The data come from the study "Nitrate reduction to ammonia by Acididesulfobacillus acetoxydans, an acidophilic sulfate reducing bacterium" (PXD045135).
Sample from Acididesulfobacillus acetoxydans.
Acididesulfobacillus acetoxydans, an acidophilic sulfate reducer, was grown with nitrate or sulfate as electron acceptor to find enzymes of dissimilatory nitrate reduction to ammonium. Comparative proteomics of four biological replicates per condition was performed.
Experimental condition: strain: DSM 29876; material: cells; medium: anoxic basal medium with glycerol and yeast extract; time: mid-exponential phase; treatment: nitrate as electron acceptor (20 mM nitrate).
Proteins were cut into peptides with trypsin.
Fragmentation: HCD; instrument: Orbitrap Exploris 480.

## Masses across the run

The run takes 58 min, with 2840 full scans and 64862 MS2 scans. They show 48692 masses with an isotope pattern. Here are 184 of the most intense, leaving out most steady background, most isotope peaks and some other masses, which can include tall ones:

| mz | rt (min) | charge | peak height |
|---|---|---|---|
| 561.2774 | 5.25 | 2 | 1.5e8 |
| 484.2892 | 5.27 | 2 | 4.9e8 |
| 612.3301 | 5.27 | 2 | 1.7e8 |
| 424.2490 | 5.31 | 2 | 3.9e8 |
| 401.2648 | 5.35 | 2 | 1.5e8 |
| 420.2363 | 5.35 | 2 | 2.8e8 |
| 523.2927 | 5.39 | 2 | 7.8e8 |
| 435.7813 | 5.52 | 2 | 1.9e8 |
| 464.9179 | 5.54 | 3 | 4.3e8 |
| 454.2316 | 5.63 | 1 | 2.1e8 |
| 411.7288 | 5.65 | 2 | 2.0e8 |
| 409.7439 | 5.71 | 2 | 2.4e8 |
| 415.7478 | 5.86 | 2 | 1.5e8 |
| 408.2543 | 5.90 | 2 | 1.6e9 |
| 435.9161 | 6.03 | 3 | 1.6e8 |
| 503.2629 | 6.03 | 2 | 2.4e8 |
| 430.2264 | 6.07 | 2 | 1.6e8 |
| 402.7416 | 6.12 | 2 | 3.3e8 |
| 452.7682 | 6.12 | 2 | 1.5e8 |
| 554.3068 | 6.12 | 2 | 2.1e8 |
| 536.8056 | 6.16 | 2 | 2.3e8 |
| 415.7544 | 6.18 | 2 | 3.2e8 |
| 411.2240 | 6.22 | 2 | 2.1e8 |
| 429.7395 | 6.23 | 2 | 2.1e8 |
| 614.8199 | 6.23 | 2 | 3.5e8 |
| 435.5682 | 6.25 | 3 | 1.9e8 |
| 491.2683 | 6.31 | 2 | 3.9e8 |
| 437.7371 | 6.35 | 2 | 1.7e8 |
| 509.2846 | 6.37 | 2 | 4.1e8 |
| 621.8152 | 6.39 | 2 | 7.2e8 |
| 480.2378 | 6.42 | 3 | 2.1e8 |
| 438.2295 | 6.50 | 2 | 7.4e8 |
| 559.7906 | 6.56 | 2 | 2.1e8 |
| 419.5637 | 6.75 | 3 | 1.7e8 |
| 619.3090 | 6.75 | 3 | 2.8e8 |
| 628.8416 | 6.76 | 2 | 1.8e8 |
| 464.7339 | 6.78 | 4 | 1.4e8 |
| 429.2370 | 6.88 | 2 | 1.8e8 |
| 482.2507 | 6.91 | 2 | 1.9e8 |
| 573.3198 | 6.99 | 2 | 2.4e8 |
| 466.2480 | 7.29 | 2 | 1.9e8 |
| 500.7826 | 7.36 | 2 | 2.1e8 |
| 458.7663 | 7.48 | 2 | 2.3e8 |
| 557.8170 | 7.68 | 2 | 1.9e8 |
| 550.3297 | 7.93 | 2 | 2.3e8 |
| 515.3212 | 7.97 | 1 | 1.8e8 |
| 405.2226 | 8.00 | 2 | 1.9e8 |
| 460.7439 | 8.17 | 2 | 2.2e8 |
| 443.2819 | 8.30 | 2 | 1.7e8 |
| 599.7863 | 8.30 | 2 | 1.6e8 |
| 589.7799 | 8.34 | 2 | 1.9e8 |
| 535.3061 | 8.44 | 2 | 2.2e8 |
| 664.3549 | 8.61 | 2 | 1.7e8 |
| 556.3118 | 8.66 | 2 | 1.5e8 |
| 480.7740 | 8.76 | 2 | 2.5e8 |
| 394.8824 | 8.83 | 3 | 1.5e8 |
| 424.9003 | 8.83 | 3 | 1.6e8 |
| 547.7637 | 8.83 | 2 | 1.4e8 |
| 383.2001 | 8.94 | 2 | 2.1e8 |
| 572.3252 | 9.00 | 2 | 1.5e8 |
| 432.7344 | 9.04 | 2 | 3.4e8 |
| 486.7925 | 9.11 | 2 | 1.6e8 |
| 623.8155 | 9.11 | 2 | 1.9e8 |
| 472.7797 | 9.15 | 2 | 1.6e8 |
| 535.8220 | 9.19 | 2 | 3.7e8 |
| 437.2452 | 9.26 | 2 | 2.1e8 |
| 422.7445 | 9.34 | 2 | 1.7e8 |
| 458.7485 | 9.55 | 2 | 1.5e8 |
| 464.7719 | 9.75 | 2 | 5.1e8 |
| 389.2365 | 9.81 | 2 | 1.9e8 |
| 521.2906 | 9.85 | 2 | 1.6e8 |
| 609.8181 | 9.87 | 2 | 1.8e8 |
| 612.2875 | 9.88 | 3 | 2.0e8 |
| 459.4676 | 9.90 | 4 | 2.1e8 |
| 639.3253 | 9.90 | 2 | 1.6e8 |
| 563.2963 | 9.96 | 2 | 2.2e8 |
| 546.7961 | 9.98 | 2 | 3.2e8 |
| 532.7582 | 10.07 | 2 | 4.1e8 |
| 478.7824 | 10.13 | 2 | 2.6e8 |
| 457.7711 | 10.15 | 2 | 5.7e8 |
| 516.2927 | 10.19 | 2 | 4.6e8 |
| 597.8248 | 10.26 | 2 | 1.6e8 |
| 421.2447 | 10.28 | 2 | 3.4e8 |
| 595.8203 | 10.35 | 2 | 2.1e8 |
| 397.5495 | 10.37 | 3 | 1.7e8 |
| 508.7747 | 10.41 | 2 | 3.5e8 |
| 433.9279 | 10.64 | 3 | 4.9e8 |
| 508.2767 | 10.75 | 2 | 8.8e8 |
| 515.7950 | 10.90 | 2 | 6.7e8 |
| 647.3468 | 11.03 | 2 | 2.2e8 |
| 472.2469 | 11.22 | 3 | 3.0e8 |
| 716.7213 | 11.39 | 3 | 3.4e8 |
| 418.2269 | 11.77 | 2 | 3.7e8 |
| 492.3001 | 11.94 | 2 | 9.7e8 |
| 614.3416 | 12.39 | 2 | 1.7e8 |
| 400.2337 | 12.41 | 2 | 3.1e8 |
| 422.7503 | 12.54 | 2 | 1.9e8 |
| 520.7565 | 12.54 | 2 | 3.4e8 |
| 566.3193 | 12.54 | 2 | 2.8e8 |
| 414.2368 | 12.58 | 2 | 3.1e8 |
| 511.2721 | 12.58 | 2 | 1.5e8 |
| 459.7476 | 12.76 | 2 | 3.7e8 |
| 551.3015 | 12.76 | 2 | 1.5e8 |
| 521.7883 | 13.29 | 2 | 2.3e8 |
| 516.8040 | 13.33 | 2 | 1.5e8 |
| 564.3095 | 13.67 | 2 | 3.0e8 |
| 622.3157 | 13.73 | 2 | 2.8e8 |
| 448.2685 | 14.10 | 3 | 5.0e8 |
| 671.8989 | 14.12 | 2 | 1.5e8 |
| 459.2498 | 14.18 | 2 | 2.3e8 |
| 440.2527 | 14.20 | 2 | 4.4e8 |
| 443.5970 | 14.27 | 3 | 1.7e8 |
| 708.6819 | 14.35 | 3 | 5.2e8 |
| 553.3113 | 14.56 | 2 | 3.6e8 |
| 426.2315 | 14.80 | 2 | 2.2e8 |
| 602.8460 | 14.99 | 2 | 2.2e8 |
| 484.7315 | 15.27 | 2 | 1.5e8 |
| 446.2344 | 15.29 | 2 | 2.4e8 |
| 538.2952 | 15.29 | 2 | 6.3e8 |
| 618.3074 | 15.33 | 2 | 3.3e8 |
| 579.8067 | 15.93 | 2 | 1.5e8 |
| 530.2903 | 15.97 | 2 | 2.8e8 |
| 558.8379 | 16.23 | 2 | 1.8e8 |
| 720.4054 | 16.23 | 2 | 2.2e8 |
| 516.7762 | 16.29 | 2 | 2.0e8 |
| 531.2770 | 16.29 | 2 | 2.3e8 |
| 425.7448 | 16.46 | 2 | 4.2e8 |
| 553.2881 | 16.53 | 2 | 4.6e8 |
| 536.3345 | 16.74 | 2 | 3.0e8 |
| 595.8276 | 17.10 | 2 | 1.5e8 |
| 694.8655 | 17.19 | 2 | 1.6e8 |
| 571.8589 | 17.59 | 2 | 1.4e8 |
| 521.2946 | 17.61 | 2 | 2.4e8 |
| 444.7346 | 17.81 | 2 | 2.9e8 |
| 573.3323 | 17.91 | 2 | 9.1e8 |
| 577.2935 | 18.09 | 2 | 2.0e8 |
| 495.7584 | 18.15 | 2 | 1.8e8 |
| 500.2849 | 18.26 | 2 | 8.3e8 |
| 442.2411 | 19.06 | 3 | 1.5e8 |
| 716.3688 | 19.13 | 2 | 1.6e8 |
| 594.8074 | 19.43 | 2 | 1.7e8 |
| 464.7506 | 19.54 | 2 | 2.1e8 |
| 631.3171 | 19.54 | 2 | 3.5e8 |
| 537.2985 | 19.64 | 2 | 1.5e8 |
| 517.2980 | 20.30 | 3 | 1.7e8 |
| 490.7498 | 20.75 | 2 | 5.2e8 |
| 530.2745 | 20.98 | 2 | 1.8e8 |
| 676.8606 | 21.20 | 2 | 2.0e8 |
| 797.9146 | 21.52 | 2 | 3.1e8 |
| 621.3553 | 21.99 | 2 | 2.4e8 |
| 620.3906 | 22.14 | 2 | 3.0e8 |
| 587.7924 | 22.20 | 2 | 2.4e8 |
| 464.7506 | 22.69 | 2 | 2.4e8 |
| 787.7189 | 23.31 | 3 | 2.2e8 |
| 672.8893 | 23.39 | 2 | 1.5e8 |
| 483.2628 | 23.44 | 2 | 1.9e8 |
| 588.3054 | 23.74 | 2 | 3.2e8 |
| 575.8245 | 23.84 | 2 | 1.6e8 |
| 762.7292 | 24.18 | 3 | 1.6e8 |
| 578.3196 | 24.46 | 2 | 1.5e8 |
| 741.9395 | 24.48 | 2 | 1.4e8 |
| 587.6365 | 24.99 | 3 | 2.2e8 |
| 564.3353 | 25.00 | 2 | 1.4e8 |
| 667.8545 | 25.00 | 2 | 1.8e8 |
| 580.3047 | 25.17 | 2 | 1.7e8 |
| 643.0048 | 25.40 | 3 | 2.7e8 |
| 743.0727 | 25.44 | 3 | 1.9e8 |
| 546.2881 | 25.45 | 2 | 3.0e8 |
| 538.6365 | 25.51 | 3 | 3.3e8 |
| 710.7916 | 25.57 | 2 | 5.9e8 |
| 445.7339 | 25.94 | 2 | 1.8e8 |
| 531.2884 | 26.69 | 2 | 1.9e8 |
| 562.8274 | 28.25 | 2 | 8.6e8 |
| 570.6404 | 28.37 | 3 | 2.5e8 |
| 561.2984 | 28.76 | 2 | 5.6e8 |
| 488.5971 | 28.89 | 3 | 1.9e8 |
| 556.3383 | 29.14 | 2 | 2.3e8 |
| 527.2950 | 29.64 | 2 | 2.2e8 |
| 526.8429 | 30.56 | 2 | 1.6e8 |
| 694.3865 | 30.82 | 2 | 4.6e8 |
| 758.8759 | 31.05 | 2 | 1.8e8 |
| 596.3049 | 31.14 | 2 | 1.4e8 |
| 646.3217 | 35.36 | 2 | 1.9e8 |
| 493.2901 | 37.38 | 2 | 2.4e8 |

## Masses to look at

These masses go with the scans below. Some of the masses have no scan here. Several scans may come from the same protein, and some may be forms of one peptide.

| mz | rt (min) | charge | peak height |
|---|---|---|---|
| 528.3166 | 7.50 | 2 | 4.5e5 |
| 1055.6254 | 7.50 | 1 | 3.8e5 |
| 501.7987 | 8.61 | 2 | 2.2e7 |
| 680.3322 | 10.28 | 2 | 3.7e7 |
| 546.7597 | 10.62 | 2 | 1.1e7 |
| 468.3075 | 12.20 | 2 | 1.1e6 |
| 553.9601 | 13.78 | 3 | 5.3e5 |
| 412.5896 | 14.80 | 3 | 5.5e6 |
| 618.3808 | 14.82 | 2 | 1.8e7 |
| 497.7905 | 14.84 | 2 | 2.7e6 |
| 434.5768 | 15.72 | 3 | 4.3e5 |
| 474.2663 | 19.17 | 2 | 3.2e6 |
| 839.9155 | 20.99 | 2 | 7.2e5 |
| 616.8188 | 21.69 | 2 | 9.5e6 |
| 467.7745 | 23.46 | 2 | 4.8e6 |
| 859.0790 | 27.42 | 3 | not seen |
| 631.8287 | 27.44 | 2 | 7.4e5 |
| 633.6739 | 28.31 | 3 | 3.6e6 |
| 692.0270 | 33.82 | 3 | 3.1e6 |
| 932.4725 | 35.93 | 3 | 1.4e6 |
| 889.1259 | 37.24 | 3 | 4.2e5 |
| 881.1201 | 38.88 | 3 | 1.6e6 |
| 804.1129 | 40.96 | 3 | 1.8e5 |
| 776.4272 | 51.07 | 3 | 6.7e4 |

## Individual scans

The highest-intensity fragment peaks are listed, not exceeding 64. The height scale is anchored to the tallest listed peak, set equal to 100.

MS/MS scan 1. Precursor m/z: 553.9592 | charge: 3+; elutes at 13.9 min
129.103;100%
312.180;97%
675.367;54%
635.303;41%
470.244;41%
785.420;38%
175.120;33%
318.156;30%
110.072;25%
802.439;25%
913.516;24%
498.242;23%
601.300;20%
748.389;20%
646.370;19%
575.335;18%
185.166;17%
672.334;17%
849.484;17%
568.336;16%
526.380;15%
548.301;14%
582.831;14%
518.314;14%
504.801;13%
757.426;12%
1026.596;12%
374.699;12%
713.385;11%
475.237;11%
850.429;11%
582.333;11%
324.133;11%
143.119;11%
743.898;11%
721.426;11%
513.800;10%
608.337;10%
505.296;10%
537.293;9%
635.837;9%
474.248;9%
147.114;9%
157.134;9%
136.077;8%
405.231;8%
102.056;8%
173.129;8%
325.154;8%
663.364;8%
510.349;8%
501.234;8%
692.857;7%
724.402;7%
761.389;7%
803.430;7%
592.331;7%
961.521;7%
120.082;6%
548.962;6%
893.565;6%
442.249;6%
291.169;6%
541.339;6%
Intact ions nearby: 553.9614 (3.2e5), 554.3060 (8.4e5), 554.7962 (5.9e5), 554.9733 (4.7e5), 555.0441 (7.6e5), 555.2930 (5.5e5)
Peaks accounted for:
- y1, 175.120
- y6, 646.370
- y5, 575.335
- a2, 185.166
- y4, 518.314
- b6, 713.385
- y8, 850.429
- y9^2, 474.248
- y3, 405.231
- Imm-E, 102.056
- y9-CH4SO^2, 442.249
Peptide call: VIKENEPGM[+15.9949]AGIVMR, 0.90
Apparently also in the isolation window: SLREDALKLHADHR, charge 3, m/z 554.30; its peaks: y2 312.180, y4 498.242, b5 601.300, y5 635.303, b6 672.334, y6 748.389, b7 785.420, b8 913.516, b9 1026.596

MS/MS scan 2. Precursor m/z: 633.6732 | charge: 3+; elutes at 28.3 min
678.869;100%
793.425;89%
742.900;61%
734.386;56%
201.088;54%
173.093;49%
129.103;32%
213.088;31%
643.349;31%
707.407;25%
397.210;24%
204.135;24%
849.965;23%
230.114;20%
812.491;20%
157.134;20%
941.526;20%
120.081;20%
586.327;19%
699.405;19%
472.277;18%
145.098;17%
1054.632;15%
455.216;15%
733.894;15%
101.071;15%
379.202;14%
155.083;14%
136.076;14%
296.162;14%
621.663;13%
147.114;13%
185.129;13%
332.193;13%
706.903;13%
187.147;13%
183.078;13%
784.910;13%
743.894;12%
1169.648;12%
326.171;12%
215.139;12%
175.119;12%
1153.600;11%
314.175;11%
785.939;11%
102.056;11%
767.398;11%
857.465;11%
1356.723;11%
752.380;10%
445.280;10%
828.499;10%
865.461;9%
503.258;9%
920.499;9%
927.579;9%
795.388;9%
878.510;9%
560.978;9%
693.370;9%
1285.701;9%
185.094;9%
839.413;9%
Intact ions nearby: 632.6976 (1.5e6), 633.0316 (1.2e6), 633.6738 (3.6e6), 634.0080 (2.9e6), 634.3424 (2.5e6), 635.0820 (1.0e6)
Peaks accounted for:
- y12^2, 678.869
- y14^2, 793.425
- y13^2, 742.900
- y13-NH3^2, 734.386
- b2, 201.088
- a2, 173.093
- y1-H2O, 129.103
- y11^2, 643.349
- b4-H2O, 397.210
- y2, 204.135
- y15^2, 849.965
- internal-TQ, 230.114
- internal-AL-CO, 157.134
- y10^2, 586.327
- y13-H2O^2, 733.894
- Imm-Q, 101.071
- b3-H2O, 296.162
- y1, 147.114
- internal-AL, 185.129
- y3, 332.193
- internal-LT-CO, 187.147
- b2-H2O, 183.078
- y14-NH3^2, 784.910
- internal-LT, 215.139
- b3, 314.175
- a1, 102.056
- y12, 1356.723
- y4, 445.280
- y8, 927.579
- y11, 1285.701
Peptide call: EALTQANDEVNRILQGK, 0.99

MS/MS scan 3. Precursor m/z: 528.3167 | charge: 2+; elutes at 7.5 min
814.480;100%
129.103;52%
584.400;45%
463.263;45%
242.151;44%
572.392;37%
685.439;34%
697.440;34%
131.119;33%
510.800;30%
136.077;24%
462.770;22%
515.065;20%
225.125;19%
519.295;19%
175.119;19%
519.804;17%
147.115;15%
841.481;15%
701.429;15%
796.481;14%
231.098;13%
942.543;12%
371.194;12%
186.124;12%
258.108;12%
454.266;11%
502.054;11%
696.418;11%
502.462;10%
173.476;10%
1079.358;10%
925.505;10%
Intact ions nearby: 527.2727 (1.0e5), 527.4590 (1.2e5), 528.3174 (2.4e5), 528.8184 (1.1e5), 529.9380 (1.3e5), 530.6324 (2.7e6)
Peaks accounted for:
- y7, 814.480
- y1-H2O, 129.103
- y5, 584.400
- y8-NH3^2, 463.263
- b2, 242.151
- y6, 685.439
- y8-H2O^2, 462.770
- b2-NH3, 225.125
- p-NH3^2, 519.804
- y1, 147.115
- y7-H2O, 796.481
- internal-ET, 231.098
- y8, 942.543
- b3, 371.194
- internal-QE, 258.108
- y8-NH3, 925.505
Peptide call: LQETPLRAK, 0.99

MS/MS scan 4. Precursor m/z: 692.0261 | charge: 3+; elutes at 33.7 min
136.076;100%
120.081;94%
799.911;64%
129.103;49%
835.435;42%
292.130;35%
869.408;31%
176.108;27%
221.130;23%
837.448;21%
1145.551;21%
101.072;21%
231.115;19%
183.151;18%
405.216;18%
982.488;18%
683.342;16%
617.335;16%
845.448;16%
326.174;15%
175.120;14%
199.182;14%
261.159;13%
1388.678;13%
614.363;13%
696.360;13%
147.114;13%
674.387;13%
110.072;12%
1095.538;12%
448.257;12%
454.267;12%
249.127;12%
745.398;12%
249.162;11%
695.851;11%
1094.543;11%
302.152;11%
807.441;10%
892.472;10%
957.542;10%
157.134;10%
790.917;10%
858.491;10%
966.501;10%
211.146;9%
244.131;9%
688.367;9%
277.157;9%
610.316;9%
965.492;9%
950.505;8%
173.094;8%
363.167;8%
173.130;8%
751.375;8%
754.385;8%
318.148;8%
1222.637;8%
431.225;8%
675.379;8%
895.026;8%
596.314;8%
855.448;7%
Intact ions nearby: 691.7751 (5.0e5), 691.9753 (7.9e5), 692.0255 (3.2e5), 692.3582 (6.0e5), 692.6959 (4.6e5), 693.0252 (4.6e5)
Peaks accounted for:
- Imm-Y, 136.076
- Imm-F, 120.081
- y14^2, 799.911
- y1-H2O, 129.103
- y15^2, 835.435
- b3, 292.130
- y8, 869.408
- internal-TF-CO, 221.130
- y10, 1145.551
- a2, 101.072
- internal-TF-H2O, 231.115
- internal-PL-CO, 183.151
- b4, 405.216
- y9, 982.488
- y6, 683.342
- internal-PLDKY, 617.335
- internal-PLD, 326.174
- y2, 261.159
- y12, 1388.678
- b13^2, 696.360
- y1, 147.114
- internal-PLDK, 454.267
- internal-TF, 249.127
- internal-YL-CO, 249.162
- y14-H2O^2, 790.917
- internal-PL, 211.146
- y2-NH3, 244.131
- internal-YL, 277.157
- internal-TFN, 363.167
- y13^2, 751.375
- y7, 754.385
- y5, 596.314
Peptide call: AGYLAPLDKYLDASSTFNK, 0.99

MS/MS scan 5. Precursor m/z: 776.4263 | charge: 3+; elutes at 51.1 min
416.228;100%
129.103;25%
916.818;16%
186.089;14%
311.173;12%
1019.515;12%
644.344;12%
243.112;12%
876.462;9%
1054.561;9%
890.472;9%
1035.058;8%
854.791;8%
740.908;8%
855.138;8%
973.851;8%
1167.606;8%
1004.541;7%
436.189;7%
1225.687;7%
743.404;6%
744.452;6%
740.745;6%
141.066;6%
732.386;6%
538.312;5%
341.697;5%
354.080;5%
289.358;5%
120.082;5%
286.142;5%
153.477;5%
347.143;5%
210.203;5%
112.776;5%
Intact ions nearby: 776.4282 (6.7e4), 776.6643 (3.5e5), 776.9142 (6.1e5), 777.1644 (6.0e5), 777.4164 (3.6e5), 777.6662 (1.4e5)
Peaks accounted for: none
Peptide call: no reliable match

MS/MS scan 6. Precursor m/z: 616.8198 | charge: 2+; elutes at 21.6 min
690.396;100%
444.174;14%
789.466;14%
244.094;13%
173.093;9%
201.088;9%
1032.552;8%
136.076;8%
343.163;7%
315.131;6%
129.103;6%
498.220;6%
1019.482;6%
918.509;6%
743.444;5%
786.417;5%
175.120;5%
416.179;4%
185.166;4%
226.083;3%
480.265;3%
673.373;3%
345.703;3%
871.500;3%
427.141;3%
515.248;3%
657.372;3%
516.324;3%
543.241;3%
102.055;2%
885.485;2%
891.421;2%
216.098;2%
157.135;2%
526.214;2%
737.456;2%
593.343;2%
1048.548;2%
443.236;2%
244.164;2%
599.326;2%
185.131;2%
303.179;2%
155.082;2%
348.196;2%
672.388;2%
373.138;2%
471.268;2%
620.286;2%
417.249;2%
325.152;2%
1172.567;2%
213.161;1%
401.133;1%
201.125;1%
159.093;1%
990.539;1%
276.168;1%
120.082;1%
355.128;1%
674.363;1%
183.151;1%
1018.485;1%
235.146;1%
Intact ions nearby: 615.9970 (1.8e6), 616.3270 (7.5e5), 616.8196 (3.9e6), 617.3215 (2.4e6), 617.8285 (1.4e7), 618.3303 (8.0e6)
Peaks accounted for:
- y6, 690.396
- b4, 444.174
- y7, 789.466
- internal-EN, 244.094
- a2, 173.093
- b2, 201.088
- y9, 1032.552
- internal-NEV, 343.163
- b3, 315.131
- y8, 918.509
- y1, 175.120
- a4, 416.179
- internal-EN-H2O, 226.083
- y6-NH3, 673.373
- y6^2, 345.703
- a5, 515.248
- b5, 543.241
- Imm-E, 102.055
- internal-EN-CO, 216.098
- b5-NH3, 526.214
- y5, 593.343
- y6-H2O, 672.388
- internal-ENE, 373.138
- internal-NEV-H2O, 325.152
- y2, 276.168
- Imm-F, 120.082
- internal-ENE-H2O, 355.128
Peptide call: AENEVPIGFTR, 0.99
Apparently also in the isolation window: ALYVETIGNPR, charge 2, m/z 616.84; its peaks: b2 185.131, b3 348.196, y4 443.236, y6 657.372, y7 786.417, y8 885.485, y9 1048.548

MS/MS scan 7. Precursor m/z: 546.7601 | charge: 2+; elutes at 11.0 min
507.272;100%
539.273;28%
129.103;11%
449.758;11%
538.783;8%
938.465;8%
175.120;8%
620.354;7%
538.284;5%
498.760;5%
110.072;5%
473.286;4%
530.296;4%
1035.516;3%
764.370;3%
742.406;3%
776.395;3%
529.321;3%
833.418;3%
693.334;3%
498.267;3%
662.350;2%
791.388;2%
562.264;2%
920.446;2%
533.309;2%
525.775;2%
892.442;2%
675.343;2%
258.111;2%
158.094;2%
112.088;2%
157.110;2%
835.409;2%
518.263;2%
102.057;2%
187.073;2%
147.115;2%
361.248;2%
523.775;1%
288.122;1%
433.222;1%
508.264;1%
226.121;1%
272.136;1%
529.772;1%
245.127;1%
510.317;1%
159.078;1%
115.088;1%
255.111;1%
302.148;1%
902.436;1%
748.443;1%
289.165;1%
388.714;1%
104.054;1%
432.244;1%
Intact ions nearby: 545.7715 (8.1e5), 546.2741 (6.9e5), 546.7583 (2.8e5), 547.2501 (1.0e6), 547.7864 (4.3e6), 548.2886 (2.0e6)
Peaks accounted for:
- y5, 507.272
- y1, 175.120
- y8, 764.370
- y7, 693.334
- b3, 258.111
- y1-NH3, 158.094
- Imm-R-NH3, 112.088
- y1-H2O, 157.110
- y9, 835.409
- Imm-E, 102.057
- b2, 187.073
- a2, 159.078
Peptide call: GEAAAGEAGFGR, 0.98

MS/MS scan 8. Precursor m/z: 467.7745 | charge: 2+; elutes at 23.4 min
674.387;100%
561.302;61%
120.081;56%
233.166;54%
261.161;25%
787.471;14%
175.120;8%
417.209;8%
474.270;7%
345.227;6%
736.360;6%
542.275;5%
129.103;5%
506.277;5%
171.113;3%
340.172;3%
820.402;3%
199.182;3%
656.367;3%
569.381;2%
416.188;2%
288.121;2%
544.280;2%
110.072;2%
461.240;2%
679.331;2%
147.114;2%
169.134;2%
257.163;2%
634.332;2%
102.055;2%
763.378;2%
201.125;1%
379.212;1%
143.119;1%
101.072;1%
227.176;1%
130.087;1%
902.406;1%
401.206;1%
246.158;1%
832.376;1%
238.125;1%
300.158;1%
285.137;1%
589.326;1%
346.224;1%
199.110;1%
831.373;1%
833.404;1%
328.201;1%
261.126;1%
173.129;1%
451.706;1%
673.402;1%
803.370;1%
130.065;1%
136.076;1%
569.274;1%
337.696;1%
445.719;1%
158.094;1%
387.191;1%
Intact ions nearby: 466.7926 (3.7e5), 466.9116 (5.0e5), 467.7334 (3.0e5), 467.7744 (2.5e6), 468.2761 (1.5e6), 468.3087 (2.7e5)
Peaks accounted for:
- y6, 674.387
- y5, 561.302
- Imm-F, 120.081
- a2, 233.166
- b2, 261.161
- y7, 787.471
- y1, 175.120
- y4, 474.270
- y3, 345.227
- internal-AV, 171.113
- internal-LI-CO, 199.182
- internal-SEA, 288.121
- y5-NH3, 544.280
- y2-NH3, 257.163
- Imm-E, 102.055
- internal-IS, 201.125
- internal-AV-CO, 143.119
- internal-LI, 227.176
- internal-ISEA, 401.206
- internal-EAV, 300.158
- y3-NH3, 328.201
- internal-IS-CO, 173.129
- y6^2, 337.696
- y1-NH3, 158.094
- internal-SEAV, 387.191
Peptide call: FLISEAVR, 0.99

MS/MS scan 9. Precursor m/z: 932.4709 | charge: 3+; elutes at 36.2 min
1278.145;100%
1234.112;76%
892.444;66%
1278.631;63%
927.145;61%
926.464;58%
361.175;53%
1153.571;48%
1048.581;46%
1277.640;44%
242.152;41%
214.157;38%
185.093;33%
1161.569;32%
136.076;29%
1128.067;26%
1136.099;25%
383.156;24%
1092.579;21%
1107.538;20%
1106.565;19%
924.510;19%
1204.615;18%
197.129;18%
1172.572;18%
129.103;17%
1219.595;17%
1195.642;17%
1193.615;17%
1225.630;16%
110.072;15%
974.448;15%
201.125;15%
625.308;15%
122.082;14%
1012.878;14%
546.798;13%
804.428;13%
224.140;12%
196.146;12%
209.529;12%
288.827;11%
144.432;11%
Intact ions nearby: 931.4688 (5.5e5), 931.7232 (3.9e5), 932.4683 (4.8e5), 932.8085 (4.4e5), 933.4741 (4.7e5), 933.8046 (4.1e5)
Peaks accounted for:
- y24^2 iso1, 1278.145
- y23^2, 1234.112
- y9, 892.444
- b9, 926.464
- y4, 361.175
- y24^2, 1277.640
- b2, 242.152
- a2, 214.157
- b21^2, 1161.569
- Imm-Y, 136.076
- y21^2, 1128.067
- y12, 1219.595
- b2-H2O, 224.140
Peptide call: QLSPDAGTRPNIYYIDVPVAEIPSGT with a sodium ion in place of a proton (+21.982 Da); the site is not settled, 0.40; else something unlisted, 0.60

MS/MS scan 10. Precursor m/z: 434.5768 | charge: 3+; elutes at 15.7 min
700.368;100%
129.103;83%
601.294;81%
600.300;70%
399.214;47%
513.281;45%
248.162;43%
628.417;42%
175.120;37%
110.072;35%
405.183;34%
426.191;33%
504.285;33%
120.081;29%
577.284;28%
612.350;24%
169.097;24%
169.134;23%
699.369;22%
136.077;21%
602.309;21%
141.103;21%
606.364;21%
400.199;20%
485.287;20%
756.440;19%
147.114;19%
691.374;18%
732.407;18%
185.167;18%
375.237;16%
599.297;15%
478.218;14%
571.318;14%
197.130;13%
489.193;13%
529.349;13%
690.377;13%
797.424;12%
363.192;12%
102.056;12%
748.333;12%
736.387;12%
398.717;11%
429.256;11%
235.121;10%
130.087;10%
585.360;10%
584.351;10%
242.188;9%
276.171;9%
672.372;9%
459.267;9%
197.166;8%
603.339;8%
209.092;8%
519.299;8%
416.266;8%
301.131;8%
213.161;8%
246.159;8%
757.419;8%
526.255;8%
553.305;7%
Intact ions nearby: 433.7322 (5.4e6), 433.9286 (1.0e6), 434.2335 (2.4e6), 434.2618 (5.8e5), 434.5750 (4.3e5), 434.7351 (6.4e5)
Peaks accounted for:
- y1-H2O, 129.103
- b5, 513.281
- y2, 248.162
- y5, 577.284
- b6, 612.350
- b4, 400.199
- a5, 485.287
- y1, 147.114
- y4, 478.218
- y6, 690.377
- y3, 363.192
- y1-NH3, 130.087
Peptide call: RADGIVLVDDTK, 0.99

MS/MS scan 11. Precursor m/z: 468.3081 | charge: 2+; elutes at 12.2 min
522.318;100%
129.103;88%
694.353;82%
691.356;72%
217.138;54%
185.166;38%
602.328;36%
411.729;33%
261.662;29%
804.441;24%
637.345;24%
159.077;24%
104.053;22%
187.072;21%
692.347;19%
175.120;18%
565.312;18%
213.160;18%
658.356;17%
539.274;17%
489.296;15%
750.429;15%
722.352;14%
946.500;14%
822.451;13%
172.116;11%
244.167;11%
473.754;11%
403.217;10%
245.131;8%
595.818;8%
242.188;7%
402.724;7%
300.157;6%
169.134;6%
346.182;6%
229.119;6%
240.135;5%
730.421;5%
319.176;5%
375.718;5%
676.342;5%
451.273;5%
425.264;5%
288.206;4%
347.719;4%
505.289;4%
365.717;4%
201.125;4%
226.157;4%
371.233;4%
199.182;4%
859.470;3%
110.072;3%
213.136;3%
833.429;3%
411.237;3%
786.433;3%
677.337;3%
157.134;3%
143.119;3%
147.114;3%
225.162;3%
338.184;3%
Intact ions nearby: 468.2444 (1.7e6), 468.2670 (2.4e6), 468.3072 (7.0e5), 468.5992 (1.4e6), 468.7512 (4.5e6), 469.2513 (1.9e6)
Peaks accounted for:
- y1-H2O, 129.103
- y2, 244.167
- b2, 242.188
- y6^2, 347.719
- Imm-H, 110.072
- y1, 147.114
- b2-NH3, 225.162
Peptide call: KLHLTVPK, 0.90

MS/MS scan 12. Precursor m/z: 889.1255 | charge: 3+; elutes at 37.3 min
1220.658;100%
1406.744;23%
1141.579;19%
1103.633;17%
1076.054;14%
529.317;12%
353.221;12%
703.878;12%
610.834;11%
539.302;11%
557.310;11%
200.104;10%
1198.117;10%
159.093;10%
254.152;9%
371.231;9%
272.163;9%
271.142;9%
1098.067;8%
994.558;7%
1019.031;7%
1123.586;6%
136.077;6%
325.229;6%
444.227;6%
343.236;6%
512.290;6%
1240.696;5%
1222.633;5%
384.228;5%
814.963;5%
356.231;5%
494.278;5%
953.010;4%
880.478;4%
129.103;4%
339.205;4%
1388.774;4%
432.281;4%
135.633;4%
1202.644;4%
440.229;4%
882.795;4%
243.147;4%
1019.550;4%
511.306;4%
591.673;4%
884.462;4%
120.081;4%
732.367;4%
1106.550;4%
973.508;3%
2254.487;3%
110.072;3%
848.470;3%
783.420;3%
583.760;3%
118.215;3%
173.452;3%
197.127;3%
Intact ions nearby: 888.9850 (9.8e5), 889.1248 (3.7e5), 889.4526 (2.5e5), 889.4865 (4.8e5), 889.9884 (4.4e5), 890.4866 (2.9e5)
Peaks accounted for:
- y20^2, 1141.579
- y11, 1103.633
- y19^2, 1076.054
- b3, 200.104
- y21^2, 1198.117
- b4, 271.142
- y12, 1240.696
- b5, 384.228
- y15^2, 814.963
- a5, 356.231
- y17^2, 953.010
- a4, 243.147
- Imm-F, 120.081
- Imm-H, 110.072
Peptide call: AGAALMDMEFLQFHPTAIHLAGAPR, 0.90
Apparently also in the isolation window: LGTVWPEFTNTVLATK, charge 2, m/z 888.98; its peaks: b3 272.163, b4 371.231, b5 557.310, y9 994.558, y11 1220.658, y12 1406.744

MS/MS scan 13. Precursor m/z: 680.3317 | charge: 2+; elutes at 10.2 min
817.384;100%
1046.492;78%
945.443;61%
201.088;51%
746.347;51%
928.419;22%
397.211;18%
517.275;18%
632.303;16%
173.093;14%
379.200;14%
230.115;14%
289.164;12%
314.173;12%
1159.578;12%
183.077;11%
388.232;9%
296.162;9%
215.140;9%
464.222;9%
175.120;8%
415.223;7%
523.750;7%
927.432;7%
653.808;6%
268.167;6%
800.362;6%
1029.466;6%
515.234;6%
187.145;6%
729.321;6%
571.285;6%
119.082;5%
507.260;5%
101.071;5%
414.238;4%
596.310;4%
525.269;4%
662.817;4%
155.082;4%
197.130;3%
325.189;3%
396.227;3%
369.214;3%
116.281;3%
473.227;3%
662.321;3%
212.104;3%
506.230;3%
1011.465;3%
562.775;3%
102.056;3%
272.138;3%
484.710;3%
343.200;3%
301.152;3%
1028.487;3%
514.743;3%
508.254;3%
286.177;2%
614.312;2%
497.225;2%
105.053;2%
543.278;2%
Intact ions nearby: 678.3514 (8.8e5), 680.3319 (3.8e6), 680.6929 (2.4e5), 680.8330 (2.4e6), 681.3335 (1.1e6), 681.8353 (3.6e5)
Relative to scan 2, this peptide measures about 539.35 Da lighter. Shared peaks include scan 2's b2 and b3. Shifted by that mass, divided by the ion's charge: scan 2's y8 to 388.232 (y3 here), y11 to 746.347 (y6 here), y12 to 817.384 (y7 here), y13^2 to 473.227 (y8^2 here), y14^2 to 523.750 (y9^2 here).
Peaks accounted for:
- y7, 817.384
- y9, 1046.492
- y8, 945.443
- b2, 201.088
- y6, 746.347
- y8-NH3, 928.419
- b4-H2O, 397.211
- y4, 517.275
- y5, 632.303
- a2, 173.093
- internal-TQ, 230.115
- y2, 289.164
- b3, 314.173
- y10, 1159.578
- b2-H2O, 183.077
- y3, 388.232
- b3-H2O, 296.162
- internal-LT, 215.140
- y8-H2O^2, 464.222
- y1, 175.120
- b4, 415.223
- y9^2, 523.750
- y8-H2O, 927.432
- y7-NH3, 800.362
- y9-NH3, 1029.466
- y9-NH3^2, 515.234
- internal-LT-CO, 187.145
- y6-NH3, 729.321
- y10-H2O^2, 571.285
- Imm-Q, 101.071
- internal-ALTQ, 414.238
- b6-H2O, 596.310
- b5-H2O, 525.269
- internal-LT-H2O, 197.130
- internal-LTQ-H2O, 325.189
- y8^2, 473.227
- internal-TQ-H2O, 212.104
- a1, 102.056
- y2-NH3, 272.138
- internal-LTQ, 343.200
- internal-TQA, 301.152
- y9-H2O, 1028.487
- y9-H2O^2, 514.743
- a3, 286.177
- b6, 614.312
- b5, 543.278
Peptide call: EALTQANDEVNR, 0.99

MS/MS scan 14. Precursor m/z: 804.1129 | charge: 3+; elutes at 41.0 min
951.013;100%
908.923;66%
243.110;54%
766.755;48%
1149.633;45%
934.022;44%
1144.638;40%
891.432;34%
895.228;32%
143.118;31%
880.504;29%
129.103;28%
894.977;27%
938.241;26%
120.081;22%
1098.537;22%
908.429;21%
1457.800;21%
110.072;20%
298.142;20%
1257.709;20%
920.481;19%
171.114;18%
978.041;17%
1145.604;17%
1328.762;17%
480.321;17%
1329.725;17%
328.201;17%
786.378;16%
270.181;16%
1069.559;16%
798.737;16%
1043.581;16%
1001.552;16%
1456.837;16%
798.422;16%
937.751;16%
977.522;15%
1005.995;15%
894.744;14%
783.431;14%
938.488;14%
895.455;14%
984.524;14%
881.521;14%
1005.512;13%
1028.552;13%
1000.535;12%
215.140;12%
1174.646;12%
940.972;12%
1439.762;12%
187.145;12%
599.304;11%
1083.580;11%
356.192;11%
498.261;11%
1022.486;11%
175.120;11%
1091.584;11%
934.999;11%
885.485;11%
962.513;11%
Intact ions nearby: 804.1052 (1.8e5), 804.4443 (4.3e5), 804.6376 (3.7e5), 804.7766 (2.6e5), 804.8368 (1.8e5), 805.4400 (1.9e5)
Peaks accounted for:
- b3, 243.110
- y16^2, 934.022
- y9, 1144.638
- y7, 880.504
- y1-H2O, 129.103
- internal-PEA, 298.142
- y10, 1257.709
- y11, 1328.762
- a4, 328.201
- y8, 1043.581
- p-NH3^3, 798.422
- y17^2, 977.522
- y12-NH3, 1439.762
- b4, 356.192
- y15^2, 885.485
Peptide call: AGNLTSPEAIQALTYYTDILKK, 0.90

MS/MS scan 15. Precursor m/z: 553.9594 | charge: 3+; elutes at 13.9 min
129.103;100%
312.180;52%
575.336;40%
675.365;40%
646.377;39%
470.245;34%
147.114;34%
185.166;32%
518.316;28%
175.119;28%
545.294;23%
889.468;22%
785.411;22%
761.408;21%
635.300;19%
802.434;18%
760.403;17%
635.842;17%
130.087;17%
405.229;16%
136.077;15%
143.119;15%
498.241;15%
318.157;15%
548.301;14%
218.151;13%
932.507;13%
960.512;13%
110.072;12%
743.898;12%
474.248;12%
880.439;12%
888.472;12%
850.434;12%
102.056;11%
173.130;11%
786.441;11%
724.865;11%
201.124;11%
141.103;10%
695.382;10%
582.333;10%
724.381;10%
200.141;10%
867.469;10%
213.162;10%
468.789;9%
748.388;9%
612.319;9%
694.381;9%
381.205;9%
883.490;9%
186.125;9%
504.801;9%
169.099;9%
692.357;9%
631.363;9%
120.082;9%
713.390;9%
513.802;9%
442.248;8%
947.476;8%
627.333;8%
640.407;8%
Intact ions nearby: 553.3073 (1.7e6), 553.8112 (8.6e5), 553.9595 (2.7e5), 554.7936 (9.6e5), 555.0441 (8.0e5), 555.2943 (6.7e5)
The same precursor as scan 1 and at about the same time. Shared peaks include that scan's b6, y1, y3, y4, y5, y6, y8 and y9^2.
Peaks accounted for:
- y5, 575.336
- y6, 646.377
- a2, 185.166
- y4, 518.316
- y1, 175.119
- y3, 405.229
- y9^2, 474.248
- y8, 850.434
- Imm-E, 102.056
- b6-H2O, 695.382
- b8, 867.469
- b2, 213.162
- y9-CH4SO, 883.490
- b6, 713.390
- y9-CH4SO^2, 442.248
- y9, 947.476
Peptide call: VIKENEPGM[+15.9949]AGIVMR, 0.99

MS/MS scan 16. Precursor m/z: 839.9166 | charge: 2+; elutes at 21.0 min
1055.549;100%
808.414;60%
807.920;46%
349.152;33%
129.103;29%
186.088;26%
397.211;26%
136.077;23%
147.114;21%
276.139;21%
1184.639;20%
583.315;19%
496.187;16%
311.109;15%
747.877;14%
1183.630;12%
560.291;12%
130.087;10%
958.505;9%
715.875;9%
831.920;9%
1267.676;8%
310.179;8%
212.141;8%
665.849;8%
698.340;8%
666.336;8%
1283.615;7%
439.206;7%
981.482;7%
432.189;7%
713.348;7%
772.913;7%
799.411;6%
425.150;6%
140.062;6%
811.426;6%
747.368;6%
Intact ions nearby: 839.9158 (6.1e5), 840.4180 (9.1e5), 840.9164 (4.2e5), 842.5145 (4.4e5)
Peaks accounted for:
- y9, 1055.549
- p-CH4SO^2 iso1, 808.414
- p-CH4SO^2, 807.920
- b3, 349.152
- y1-H2O, 129.103
- b2, 186.088
- y3, 397.211
- Imm-Y, 136.077
- y1, 147.114
- internal-M[+15.9949]K, 276.139
- y5, 583.315
- b4, 496.187
- internal-YM[+15.9949], 311.109
- y10, 1183.630
- b5-CH4SO, 560.291
- y1-NH3, 130.087
- y8, 958.505
- y2, 310.179
- y11^2, 665.849
- y6, 698.340
- internal-YM[+15.9949]K, 439.206
- b8, 981.482
- b4-CH4SO, 432.189
- internal-NYM[+15.9949], 425.150
- y7, 811.426
- y12^2, 747.368
Peptide call: ANYM[+15.9949]KPFIDSVSYK, 0.99

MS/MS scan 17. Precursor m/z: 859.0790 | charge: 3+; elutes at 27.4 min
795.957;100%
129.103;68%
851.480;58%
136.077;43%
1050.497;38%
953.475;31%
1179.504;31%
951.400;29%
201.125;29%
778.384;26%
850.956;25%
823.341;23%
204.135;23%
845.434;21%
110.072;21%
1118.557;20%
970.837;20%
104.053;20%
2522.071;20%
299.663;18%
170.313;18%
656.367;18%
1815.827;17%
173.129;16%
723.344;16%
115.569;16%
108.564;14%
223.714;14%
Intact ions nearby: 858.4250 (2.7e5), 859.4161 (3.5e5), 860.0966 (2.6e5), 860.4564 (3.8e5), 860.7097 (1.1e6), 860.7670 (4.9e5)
Peaks accounted for:
- y1-H2O, 129.103
- Imm-Y, 136.077
- y10, 1179.504
- y8, 951.400
- y7, 823.341
- y2, 204.135
- Imm-M, 104.053
Peptide call: KYGPPGVANYSYVEVQNDMMQGK, 0.60; else something unlisted, 0.40

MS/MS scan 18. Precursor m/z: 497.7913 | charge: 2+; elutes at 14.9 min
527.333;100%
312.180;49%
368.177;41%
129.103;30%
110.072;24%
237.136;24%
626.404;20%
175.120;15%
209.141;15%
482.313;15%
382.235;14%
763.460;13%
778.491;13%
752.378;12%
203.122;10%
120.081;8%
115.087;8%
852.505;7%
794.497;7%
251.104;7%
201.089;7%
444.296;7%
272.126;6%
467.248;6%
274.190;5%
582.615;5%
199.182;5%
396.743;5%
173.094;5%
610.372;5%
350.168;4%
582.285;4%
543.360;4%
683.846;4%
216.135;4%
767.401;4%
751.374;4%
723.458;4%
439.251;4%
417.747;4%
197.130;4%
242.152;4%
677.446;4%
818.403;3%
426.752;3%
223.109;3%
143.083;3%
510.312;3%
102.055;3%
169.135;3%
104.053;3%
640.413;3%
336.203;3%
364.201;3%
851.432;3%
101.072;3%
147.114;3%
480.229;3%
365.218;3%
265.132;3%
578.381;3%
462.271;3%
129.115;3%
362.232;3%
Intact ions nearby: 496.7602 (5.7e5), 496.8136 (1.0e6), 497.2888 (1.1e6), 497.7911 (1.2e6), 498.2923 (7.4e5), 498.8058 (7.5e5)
Peaks accounted for:
- y1, 175.120
- y4, 482.313
- y7, 794.497
- b2, 201.089
- b3, 272.126
- a2, 173.094
- y5, 610.372
- y6, 723.458
- Imm-E, 102.055
- Imm-Q, 101.072
- y8^2, 462.271
- Imm-R, 129.115
- y6^2, 362.232
Peptide call: AEALQPLPR, 0.90
Apparently also in the isolation window: MVHVPVVGR, charge 2, m/z 497.29; its peaks: b3 368.177, b4 467.248, y5 527.333, y6 626.404, y7 763.460

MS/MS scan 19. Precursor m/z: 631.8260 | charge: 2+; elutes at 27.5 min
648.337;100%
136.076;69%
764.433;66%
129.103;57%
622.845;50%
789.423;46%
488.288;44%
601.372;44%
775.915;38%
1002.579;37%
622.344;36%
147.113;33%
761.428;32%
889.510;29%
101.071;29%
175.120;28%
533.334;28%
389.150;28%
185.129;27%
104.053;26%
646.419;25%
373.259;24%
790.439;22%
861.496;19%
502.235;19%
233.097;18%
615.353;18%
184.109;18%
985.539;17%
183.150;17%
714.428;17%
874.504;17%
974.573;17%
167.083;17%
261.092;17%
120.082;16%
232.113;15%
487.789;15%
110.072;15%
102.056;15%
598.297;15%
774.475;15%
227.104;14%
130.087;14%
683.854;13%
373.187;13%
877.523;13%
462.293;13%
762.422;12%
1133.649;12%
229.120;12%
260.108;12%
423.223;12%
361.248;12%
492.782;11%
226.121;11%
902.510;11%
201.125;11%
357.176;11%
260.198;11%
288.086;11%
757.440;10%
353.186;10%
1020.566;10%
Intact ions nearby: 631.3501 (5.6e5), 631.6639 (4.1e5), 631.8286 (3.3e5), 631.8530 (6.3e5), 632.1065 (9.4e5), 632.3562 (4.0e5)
Peaks accounted for:
- y5, 648.337
- y1-H2O, 129.103
- y8, 1002.579
- y1, 147.113
- y6, 761.428
- Imm-Q, 101.071
- b3, 389.150
- Imm-M, 104.053
- b4, 502.235
- a2, 233.097
- y8-NH3, 985.539
- y7, 874.504
- b2, 261.092
- Imm-F, 120.082
- Imm-E, 102.056
- b5-NH3, 598.297
- y1-NH3, 130.087
- internal-PQF, 373.187
- y3, 423.223
- y8-H2O^2, 492.782
Peptide call: MEQLLPQFEK, 0.90
Apparently also in the isolation window: IAVLDRTKEPGSPGEPLYLDVVR, charge 4, m/z 631.86; its peaks: y1 175.120, b2 185.129, y3 373.259, y4 488.288, y5 601.372, y6 764.433, y7 877.523, y8 974.573

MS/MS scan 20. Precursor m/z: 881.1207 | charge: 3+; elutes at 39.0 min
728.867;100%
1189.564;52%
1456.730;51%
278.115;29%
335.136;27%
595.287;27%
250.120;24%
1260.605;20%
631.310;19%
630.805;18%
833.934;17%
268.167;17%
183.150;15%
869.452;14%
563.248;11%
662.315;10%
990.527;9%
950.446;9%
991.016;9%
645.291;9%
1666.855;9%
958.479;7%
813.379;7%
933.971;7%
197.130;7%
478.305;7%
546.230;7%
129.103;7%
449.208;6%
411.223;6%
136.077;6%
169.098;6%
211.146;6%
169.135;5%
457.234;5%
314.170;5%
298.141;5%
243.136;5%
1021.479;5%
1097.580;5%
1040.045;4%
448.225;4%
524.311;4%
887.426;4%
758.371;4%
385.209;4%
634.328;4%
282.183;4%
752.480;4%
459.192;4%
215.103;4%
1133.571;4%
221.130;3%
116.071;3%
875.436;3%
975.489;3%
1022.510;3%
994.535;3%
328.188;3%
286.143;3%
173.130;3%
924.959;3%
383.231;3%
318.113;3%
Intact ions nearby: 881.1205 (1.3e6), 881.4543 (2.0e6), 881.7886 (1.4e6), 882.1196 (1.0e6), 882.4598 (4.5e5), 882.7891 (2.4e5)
Peaks accounted for:
- y14^2, 728.867
- y11, 1189.564
- y14, 1456.730
- b2, 278.115
- b3, 335.136
- y11^2, 595.287
- a2, 250.120
- y12, 1260.605
- y12^2 iso1, 631.310
- y12^2, 630.805
- y16^2, 833.934
- internal-PVA, 268.167
- internal-PI-CO, 183.150
- y17^2, 869.452
- b5, 563.248
- b6, 662.315
- y19^2, 990.527
- y8, 950.446
- b6-NH3, 645.291
- y16, 1666.855
- y7, 813.379
- y18^2, 933.971
- internal-PV, 197.130
- internal-PIPVA, 478.305
- b5-NH3, 546.230
- internal-YGLD, 449.208
- internal-LEAP, 411.223
- Imm-Y, 136.077
- internal-AP, 169.098
- internal-PI, 211.146
- internal-PV-CO, 169.135
- internal-DVLE, 457.234
- internal-LEA, 314.170
- internal-EAP, 298.141
- internal-LE, 243.136
- y9, 1021.479
- y21^2, 1097.580
- y20^2, 1040.045
- b4, 448.225
- b8-NH3, 887.426
- b7-NH3, 758.371
- internal-GLDV, 385.209
- internal-API, 282.183
- internal-DV, 215.103
- p-NH3^3, 875.436
- b9, 975.489
- internal-LDV, 328.188
- internal-GLD, 286.143
- y18-H2O^2, 924.959
- b3-NH3, 318.113
Peptide call: NYGLDVLEAPIPVAPAAHYMMGGVR, 0.99

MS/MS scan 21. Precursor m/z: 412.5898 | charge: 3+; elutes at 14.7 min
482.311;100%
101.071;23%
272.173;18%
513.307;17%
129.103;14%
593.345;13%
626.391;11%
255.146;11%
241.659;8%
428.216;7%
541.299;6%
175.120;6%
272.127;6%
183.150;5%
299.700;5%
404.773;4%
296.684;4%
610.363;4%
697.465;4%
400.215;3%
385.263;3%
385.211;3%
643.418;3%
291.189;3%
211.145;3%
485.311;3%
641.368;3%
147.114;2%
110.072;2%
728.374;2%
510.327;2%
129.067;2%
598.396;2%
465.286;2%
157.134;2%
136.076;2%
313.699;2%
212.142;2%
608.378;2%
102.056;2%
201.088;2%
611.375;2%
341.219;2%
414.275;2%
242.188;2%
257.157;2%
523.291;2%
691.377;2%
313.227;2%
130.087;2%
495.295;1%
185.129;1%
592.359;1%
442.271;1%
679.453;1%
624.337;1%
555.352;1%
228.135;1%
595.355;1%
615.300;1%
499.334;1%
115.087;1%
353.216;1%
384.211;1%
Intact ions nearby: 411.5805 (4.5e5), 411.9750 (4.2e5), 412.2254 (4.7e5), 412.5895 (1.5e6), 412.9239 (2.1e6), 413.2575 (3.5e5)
Against scan 18, the neutral mass is about 241.18 Da heavier. Recurring here: that scan's y1 and y4. Shifted by that mass: that scan's b2 to 442.271 (b4 here), b3 to 513.307 (b5 here).
Peaks accounted for:
- y4, 482.311
- Imm-Q, 101.071
- y2, 272.173
- b5, 513.307
- y5-NH3, 593.345
- b6, 626.391
- y2-NH3, 255.146
- y4^2, 241.659
- y1, 175.120
- internal-AEA, 272.127
- internal-PL-CO, 183.150
- internal-AEAL, 385.211
- internal-PL, 211.145
- a5, 485.311
- a6, 598.396
- y4-NH3, 465.286
- internal-AL-CO, 157.134
- b6^2, 313.699
- b6-H2O, 608.378
- Imm-E, 102.056
- internal-AE, 201.088
- a4, 414.275
- b2, 242.188
- b5^2, 257.157
- b3, 313.227
- b5-H2O, 495.295
- internal-AL, 185.129
- b4, 442.271
Peptide call: IKAEALQPLPR, 0.99

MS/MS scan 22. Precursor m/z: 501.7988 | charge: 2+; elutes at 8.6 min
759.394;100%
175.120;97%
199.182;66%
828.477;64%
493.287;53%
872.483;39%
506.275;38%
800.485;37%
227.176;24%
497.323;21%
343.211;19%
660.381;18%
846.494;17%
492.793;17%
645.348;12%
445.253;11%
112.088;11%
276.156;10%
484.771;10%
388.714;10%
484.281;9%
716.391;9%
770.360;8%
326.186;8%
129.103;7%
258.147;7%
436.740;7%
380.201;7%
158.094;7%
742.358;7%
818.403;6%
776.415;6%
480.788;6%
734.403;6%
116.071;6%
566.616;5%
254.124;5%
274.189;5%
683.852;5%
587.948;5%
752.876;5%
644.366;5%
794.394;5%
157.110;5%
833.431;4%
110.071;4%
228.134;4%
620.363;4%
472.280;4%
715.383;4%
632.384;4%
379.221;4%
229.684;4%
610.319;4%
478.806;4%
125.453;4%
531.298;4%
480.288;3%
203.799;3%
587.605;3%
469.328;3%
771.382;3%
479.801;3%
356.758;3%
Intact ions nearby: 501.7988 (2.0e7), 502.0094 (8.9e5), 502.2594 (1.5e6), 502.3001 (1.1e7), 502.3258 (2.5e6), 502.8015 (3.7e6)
Peaks accounted for:
- y6-NH3, 759.394
- y1, 175.120
- a2, 199.182
- b7, 828.477
- p-NH3^2, 493.287
- y7-NH3, 872.483
- y4, 506.275
- a7, 800.485
- b2, 227.176
- b4, 497.323
- y3, 343.211
- b5, 660.381
- p-H2O^2, 492.793
- y5-NH3, 645.348
- y7^2, 445.253
- Imm-R-NH3, 112.088
- y6^2, 388.714
- y3-NH3, 326.186
- y7-NH3^2, 436.740
- y6-NH3^2, 380.201
- y1-NH3, 158.094
- y6, 776.415
- y1-H2O, 157.110
- internal-LN, 228.134
- b6^2, 379.221
- a4, 469.328
Peptide call: LLNRYPAR, 0.99

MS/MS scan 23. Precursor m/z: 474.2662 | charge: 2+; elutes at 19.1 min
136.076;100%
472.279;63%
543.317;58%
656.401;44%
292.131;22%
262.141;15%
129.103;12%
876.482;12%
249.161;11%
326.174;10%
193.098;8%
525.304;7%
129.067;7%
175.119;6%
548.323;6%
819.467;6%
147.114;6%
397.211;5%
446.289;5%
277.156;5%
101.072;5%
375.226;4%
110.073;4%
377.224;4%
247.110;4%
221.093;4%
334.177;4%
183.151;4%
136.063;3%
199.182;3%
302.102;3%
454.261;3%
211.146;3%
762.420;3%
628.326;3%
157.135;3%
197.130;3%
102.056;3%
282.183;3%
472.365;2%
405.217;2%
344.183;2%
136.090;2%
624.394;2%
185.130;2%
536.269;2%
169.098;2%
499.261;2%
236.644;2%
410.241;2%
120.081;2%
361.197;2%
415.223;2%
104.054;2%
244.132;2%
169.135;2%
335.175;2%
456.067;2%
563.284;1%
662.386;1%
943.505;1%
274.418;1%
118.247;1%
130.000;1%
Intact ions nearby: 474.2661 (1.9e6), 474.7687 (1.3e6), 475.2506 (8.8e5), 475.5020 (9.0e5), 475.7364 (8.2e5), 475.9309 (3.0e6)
Relative to scan 4, the neutral mass is about 1126.54 Da lighter. The peaks in common include scan 4's b3, b4 and y1. Shifted by that mass, divided by the ion's charge: scan 4's y12 to 262.141 (y2 here), y14^2 to 236.644 (y4^2 here).
Peaks accounted for:
- Imm-Y, 136.076
- y4, 472.279
- y5, 543.317
- y6, 656.401
- b3, 292.131
- y2, 262.141
- y1-H2O, 129.103
- y8, 876.482
- internal-YL-CO, 249.161
- internal-PLD, 326.174
- internal-GY-CO, 193.098
- y5-H2O, 525.304
- b2, 129.067
- y7, 819.467
- y1, 147.114
- internal-APLD, 397.211
- internal-YL, 277.156
- a2, 101.072
- y3, 375.226
- a4, 377.224
- internal-GY, 221.093
- internal-GYL, 334.177
- internal-PL-CO, 183.151
- internal-PL, 211.146
- internal-LA-CO, 157.135
- internal-LAP, 282.183
- b4, 405.217
- internal-LA, 185.130
- internal-AP, 169.098
- y4^2, 236.644
- y7^2, 410.241
- y2-H2O, 244.132
Peptide call: AGYLAPLDK, 0.99

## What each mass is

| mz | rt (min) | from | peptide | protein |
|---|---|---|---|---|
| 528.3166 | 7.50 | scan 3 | LQETPLRAK | Family 1 extracellular solute-binding protein (A0A8S0W7L6) |
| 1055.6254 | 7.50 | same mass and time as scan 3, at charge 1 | LQETPLRAK | Family 1 extracellular solute-binding protein (A0A8S0W7L6) |
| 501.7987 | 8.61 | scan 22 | LLNRYPAR | 4Fe-4S ferredoxin-type, iron-sulphur binding domain protein (A0A8S0W772) |
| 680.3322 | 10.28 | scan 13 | EALTQANDEVNR | Family 1 extracellular solute-binding protein (A0A8S0W7L6) |
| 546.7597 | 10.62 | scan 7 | GEAAAGEAGFGR | L-aspartate oxidase (A0A8S0WVX0) |
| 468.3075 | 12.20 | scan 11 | KLHLTVPK | Family 1 extracellular solute-binding protein (A0A8S0W7L6) |
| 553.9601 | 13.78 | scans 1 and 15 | VIKENEPGM[+15.9949]AGIVMR | Family 1 extracellular solute-binding protein (A0A8S0W7L6) |
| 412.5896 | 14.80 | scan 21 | IKAEALQPLPR | L-aspartate oxidase (A0A8S0WVX0) |
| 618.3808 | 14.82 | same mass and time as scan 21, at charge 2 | IKAEALQPLPR | L-aspartate oxidase (A0A8S0WVX0) |
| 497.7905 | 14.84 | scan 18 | AEALQPLPR | L-aspartate oxidase (A0A8S0WVX0) |
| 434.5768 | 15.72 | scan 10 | RADGIVLVDDTK | 4Fe-4S ferredoxin-type, iron-sulphur binding domain protein (A0A8S0W772) |
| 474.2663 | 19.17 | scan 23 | AGYLAPLDK | Family 1 extracellular solute-binding protein (A0A8S0W7L6) |
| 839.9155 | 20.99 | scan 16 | ANYM[+15.9949]KPFIDSVSYK | Family 1 extracellular solute-binding protein (A0A8S0W7L6) |
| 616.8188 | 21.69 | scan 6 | AENEVPIGFTR | 4Fe-4S ferredoxin-type, iron-sulphur binding domain protein (A0A8S0W772) |
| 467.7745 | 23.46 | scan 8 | FLISEAVR | L-aspartate oxidase (A0A8S0WVX0) |
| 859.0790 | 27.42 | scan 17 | KYGPPGVANYSYVEVQNDMMQGK (uncertain) | Family 1 extracellular solute-binding protein (A0A8S0W7L6), if the peptide is right |
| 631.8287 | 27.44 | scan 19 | MEQLLPQFEK | Family 1 extracellular solute-binding protein (A0A8S0W7L6) |
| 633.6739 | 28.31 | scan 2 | EALTQANDEVNRILQGK | Family 1 extracellular solute-binding protein (A0A8S0W7L6) |
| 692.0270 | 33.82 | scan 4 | AGYLAPLDKYLDASSTFNK | Family 1 extracellular solute-binding protein (A0A8S0W7L6) |
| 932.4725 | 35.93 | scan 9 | QLSPDAGTRPNIYYIDVPVAEIPSGT, carrying a sodium ion in place of a proton (+21.982 Da) at an undetermined site (only a guess) | 4Fe-4S ferredoxin-type, iron-sulphur binding domain protein (A0A8S0W772), if the peptide is right |
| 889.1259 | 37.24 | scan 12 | AGAALMDMEFLQFHPTAIHLAGAPR | L-aspartate oxidase (A0A8S0WVX0) |
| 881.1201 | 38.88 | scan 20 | NYGLDVLEAPIPVAPAAHYMMGGVR | L-aspartate oxidase (A0A8S0WVX0) |
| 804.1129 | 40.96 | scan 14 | AGNLTSPEAIQALTYYTDILKK | Family 1 extracellular solute-binding protein (A0A8S0W7L6) |
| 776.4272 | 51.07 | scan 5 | unknown | - |

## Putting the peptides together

- Scans 1, 2, 3, 4, 11, 13, 14, 15, 16, 19 and 23: 10 peptides of Family 1 extracellular solute-binding protein (DEACI_1562, A0A8S0W7L6). These scans cover residues 59-68, 79-87, 115-147, 171-178, 189-203, 233-254 and 419-435 of its 435 residues. Scan 17 may belong here too.
- Scans 6, 10 and 22: 3 peptides of 4Fe-4S ferredoxin-type, iron-sulphur binding domain protein (DEACI_1012, A0A8S0W772). These scans cover residues 26-36, 80-91 and 158-165 of its 191 residues. Scan 9 may belong here too.
- Scans 7, 8, 12, 18, 20 and 21: 6 peptides of L-aspartate oxidase (DEACI_0555, A0A8S0WVX0). These scans cover residues 230-262, 329-353, 401-411 and 422-433 of its 556 residues.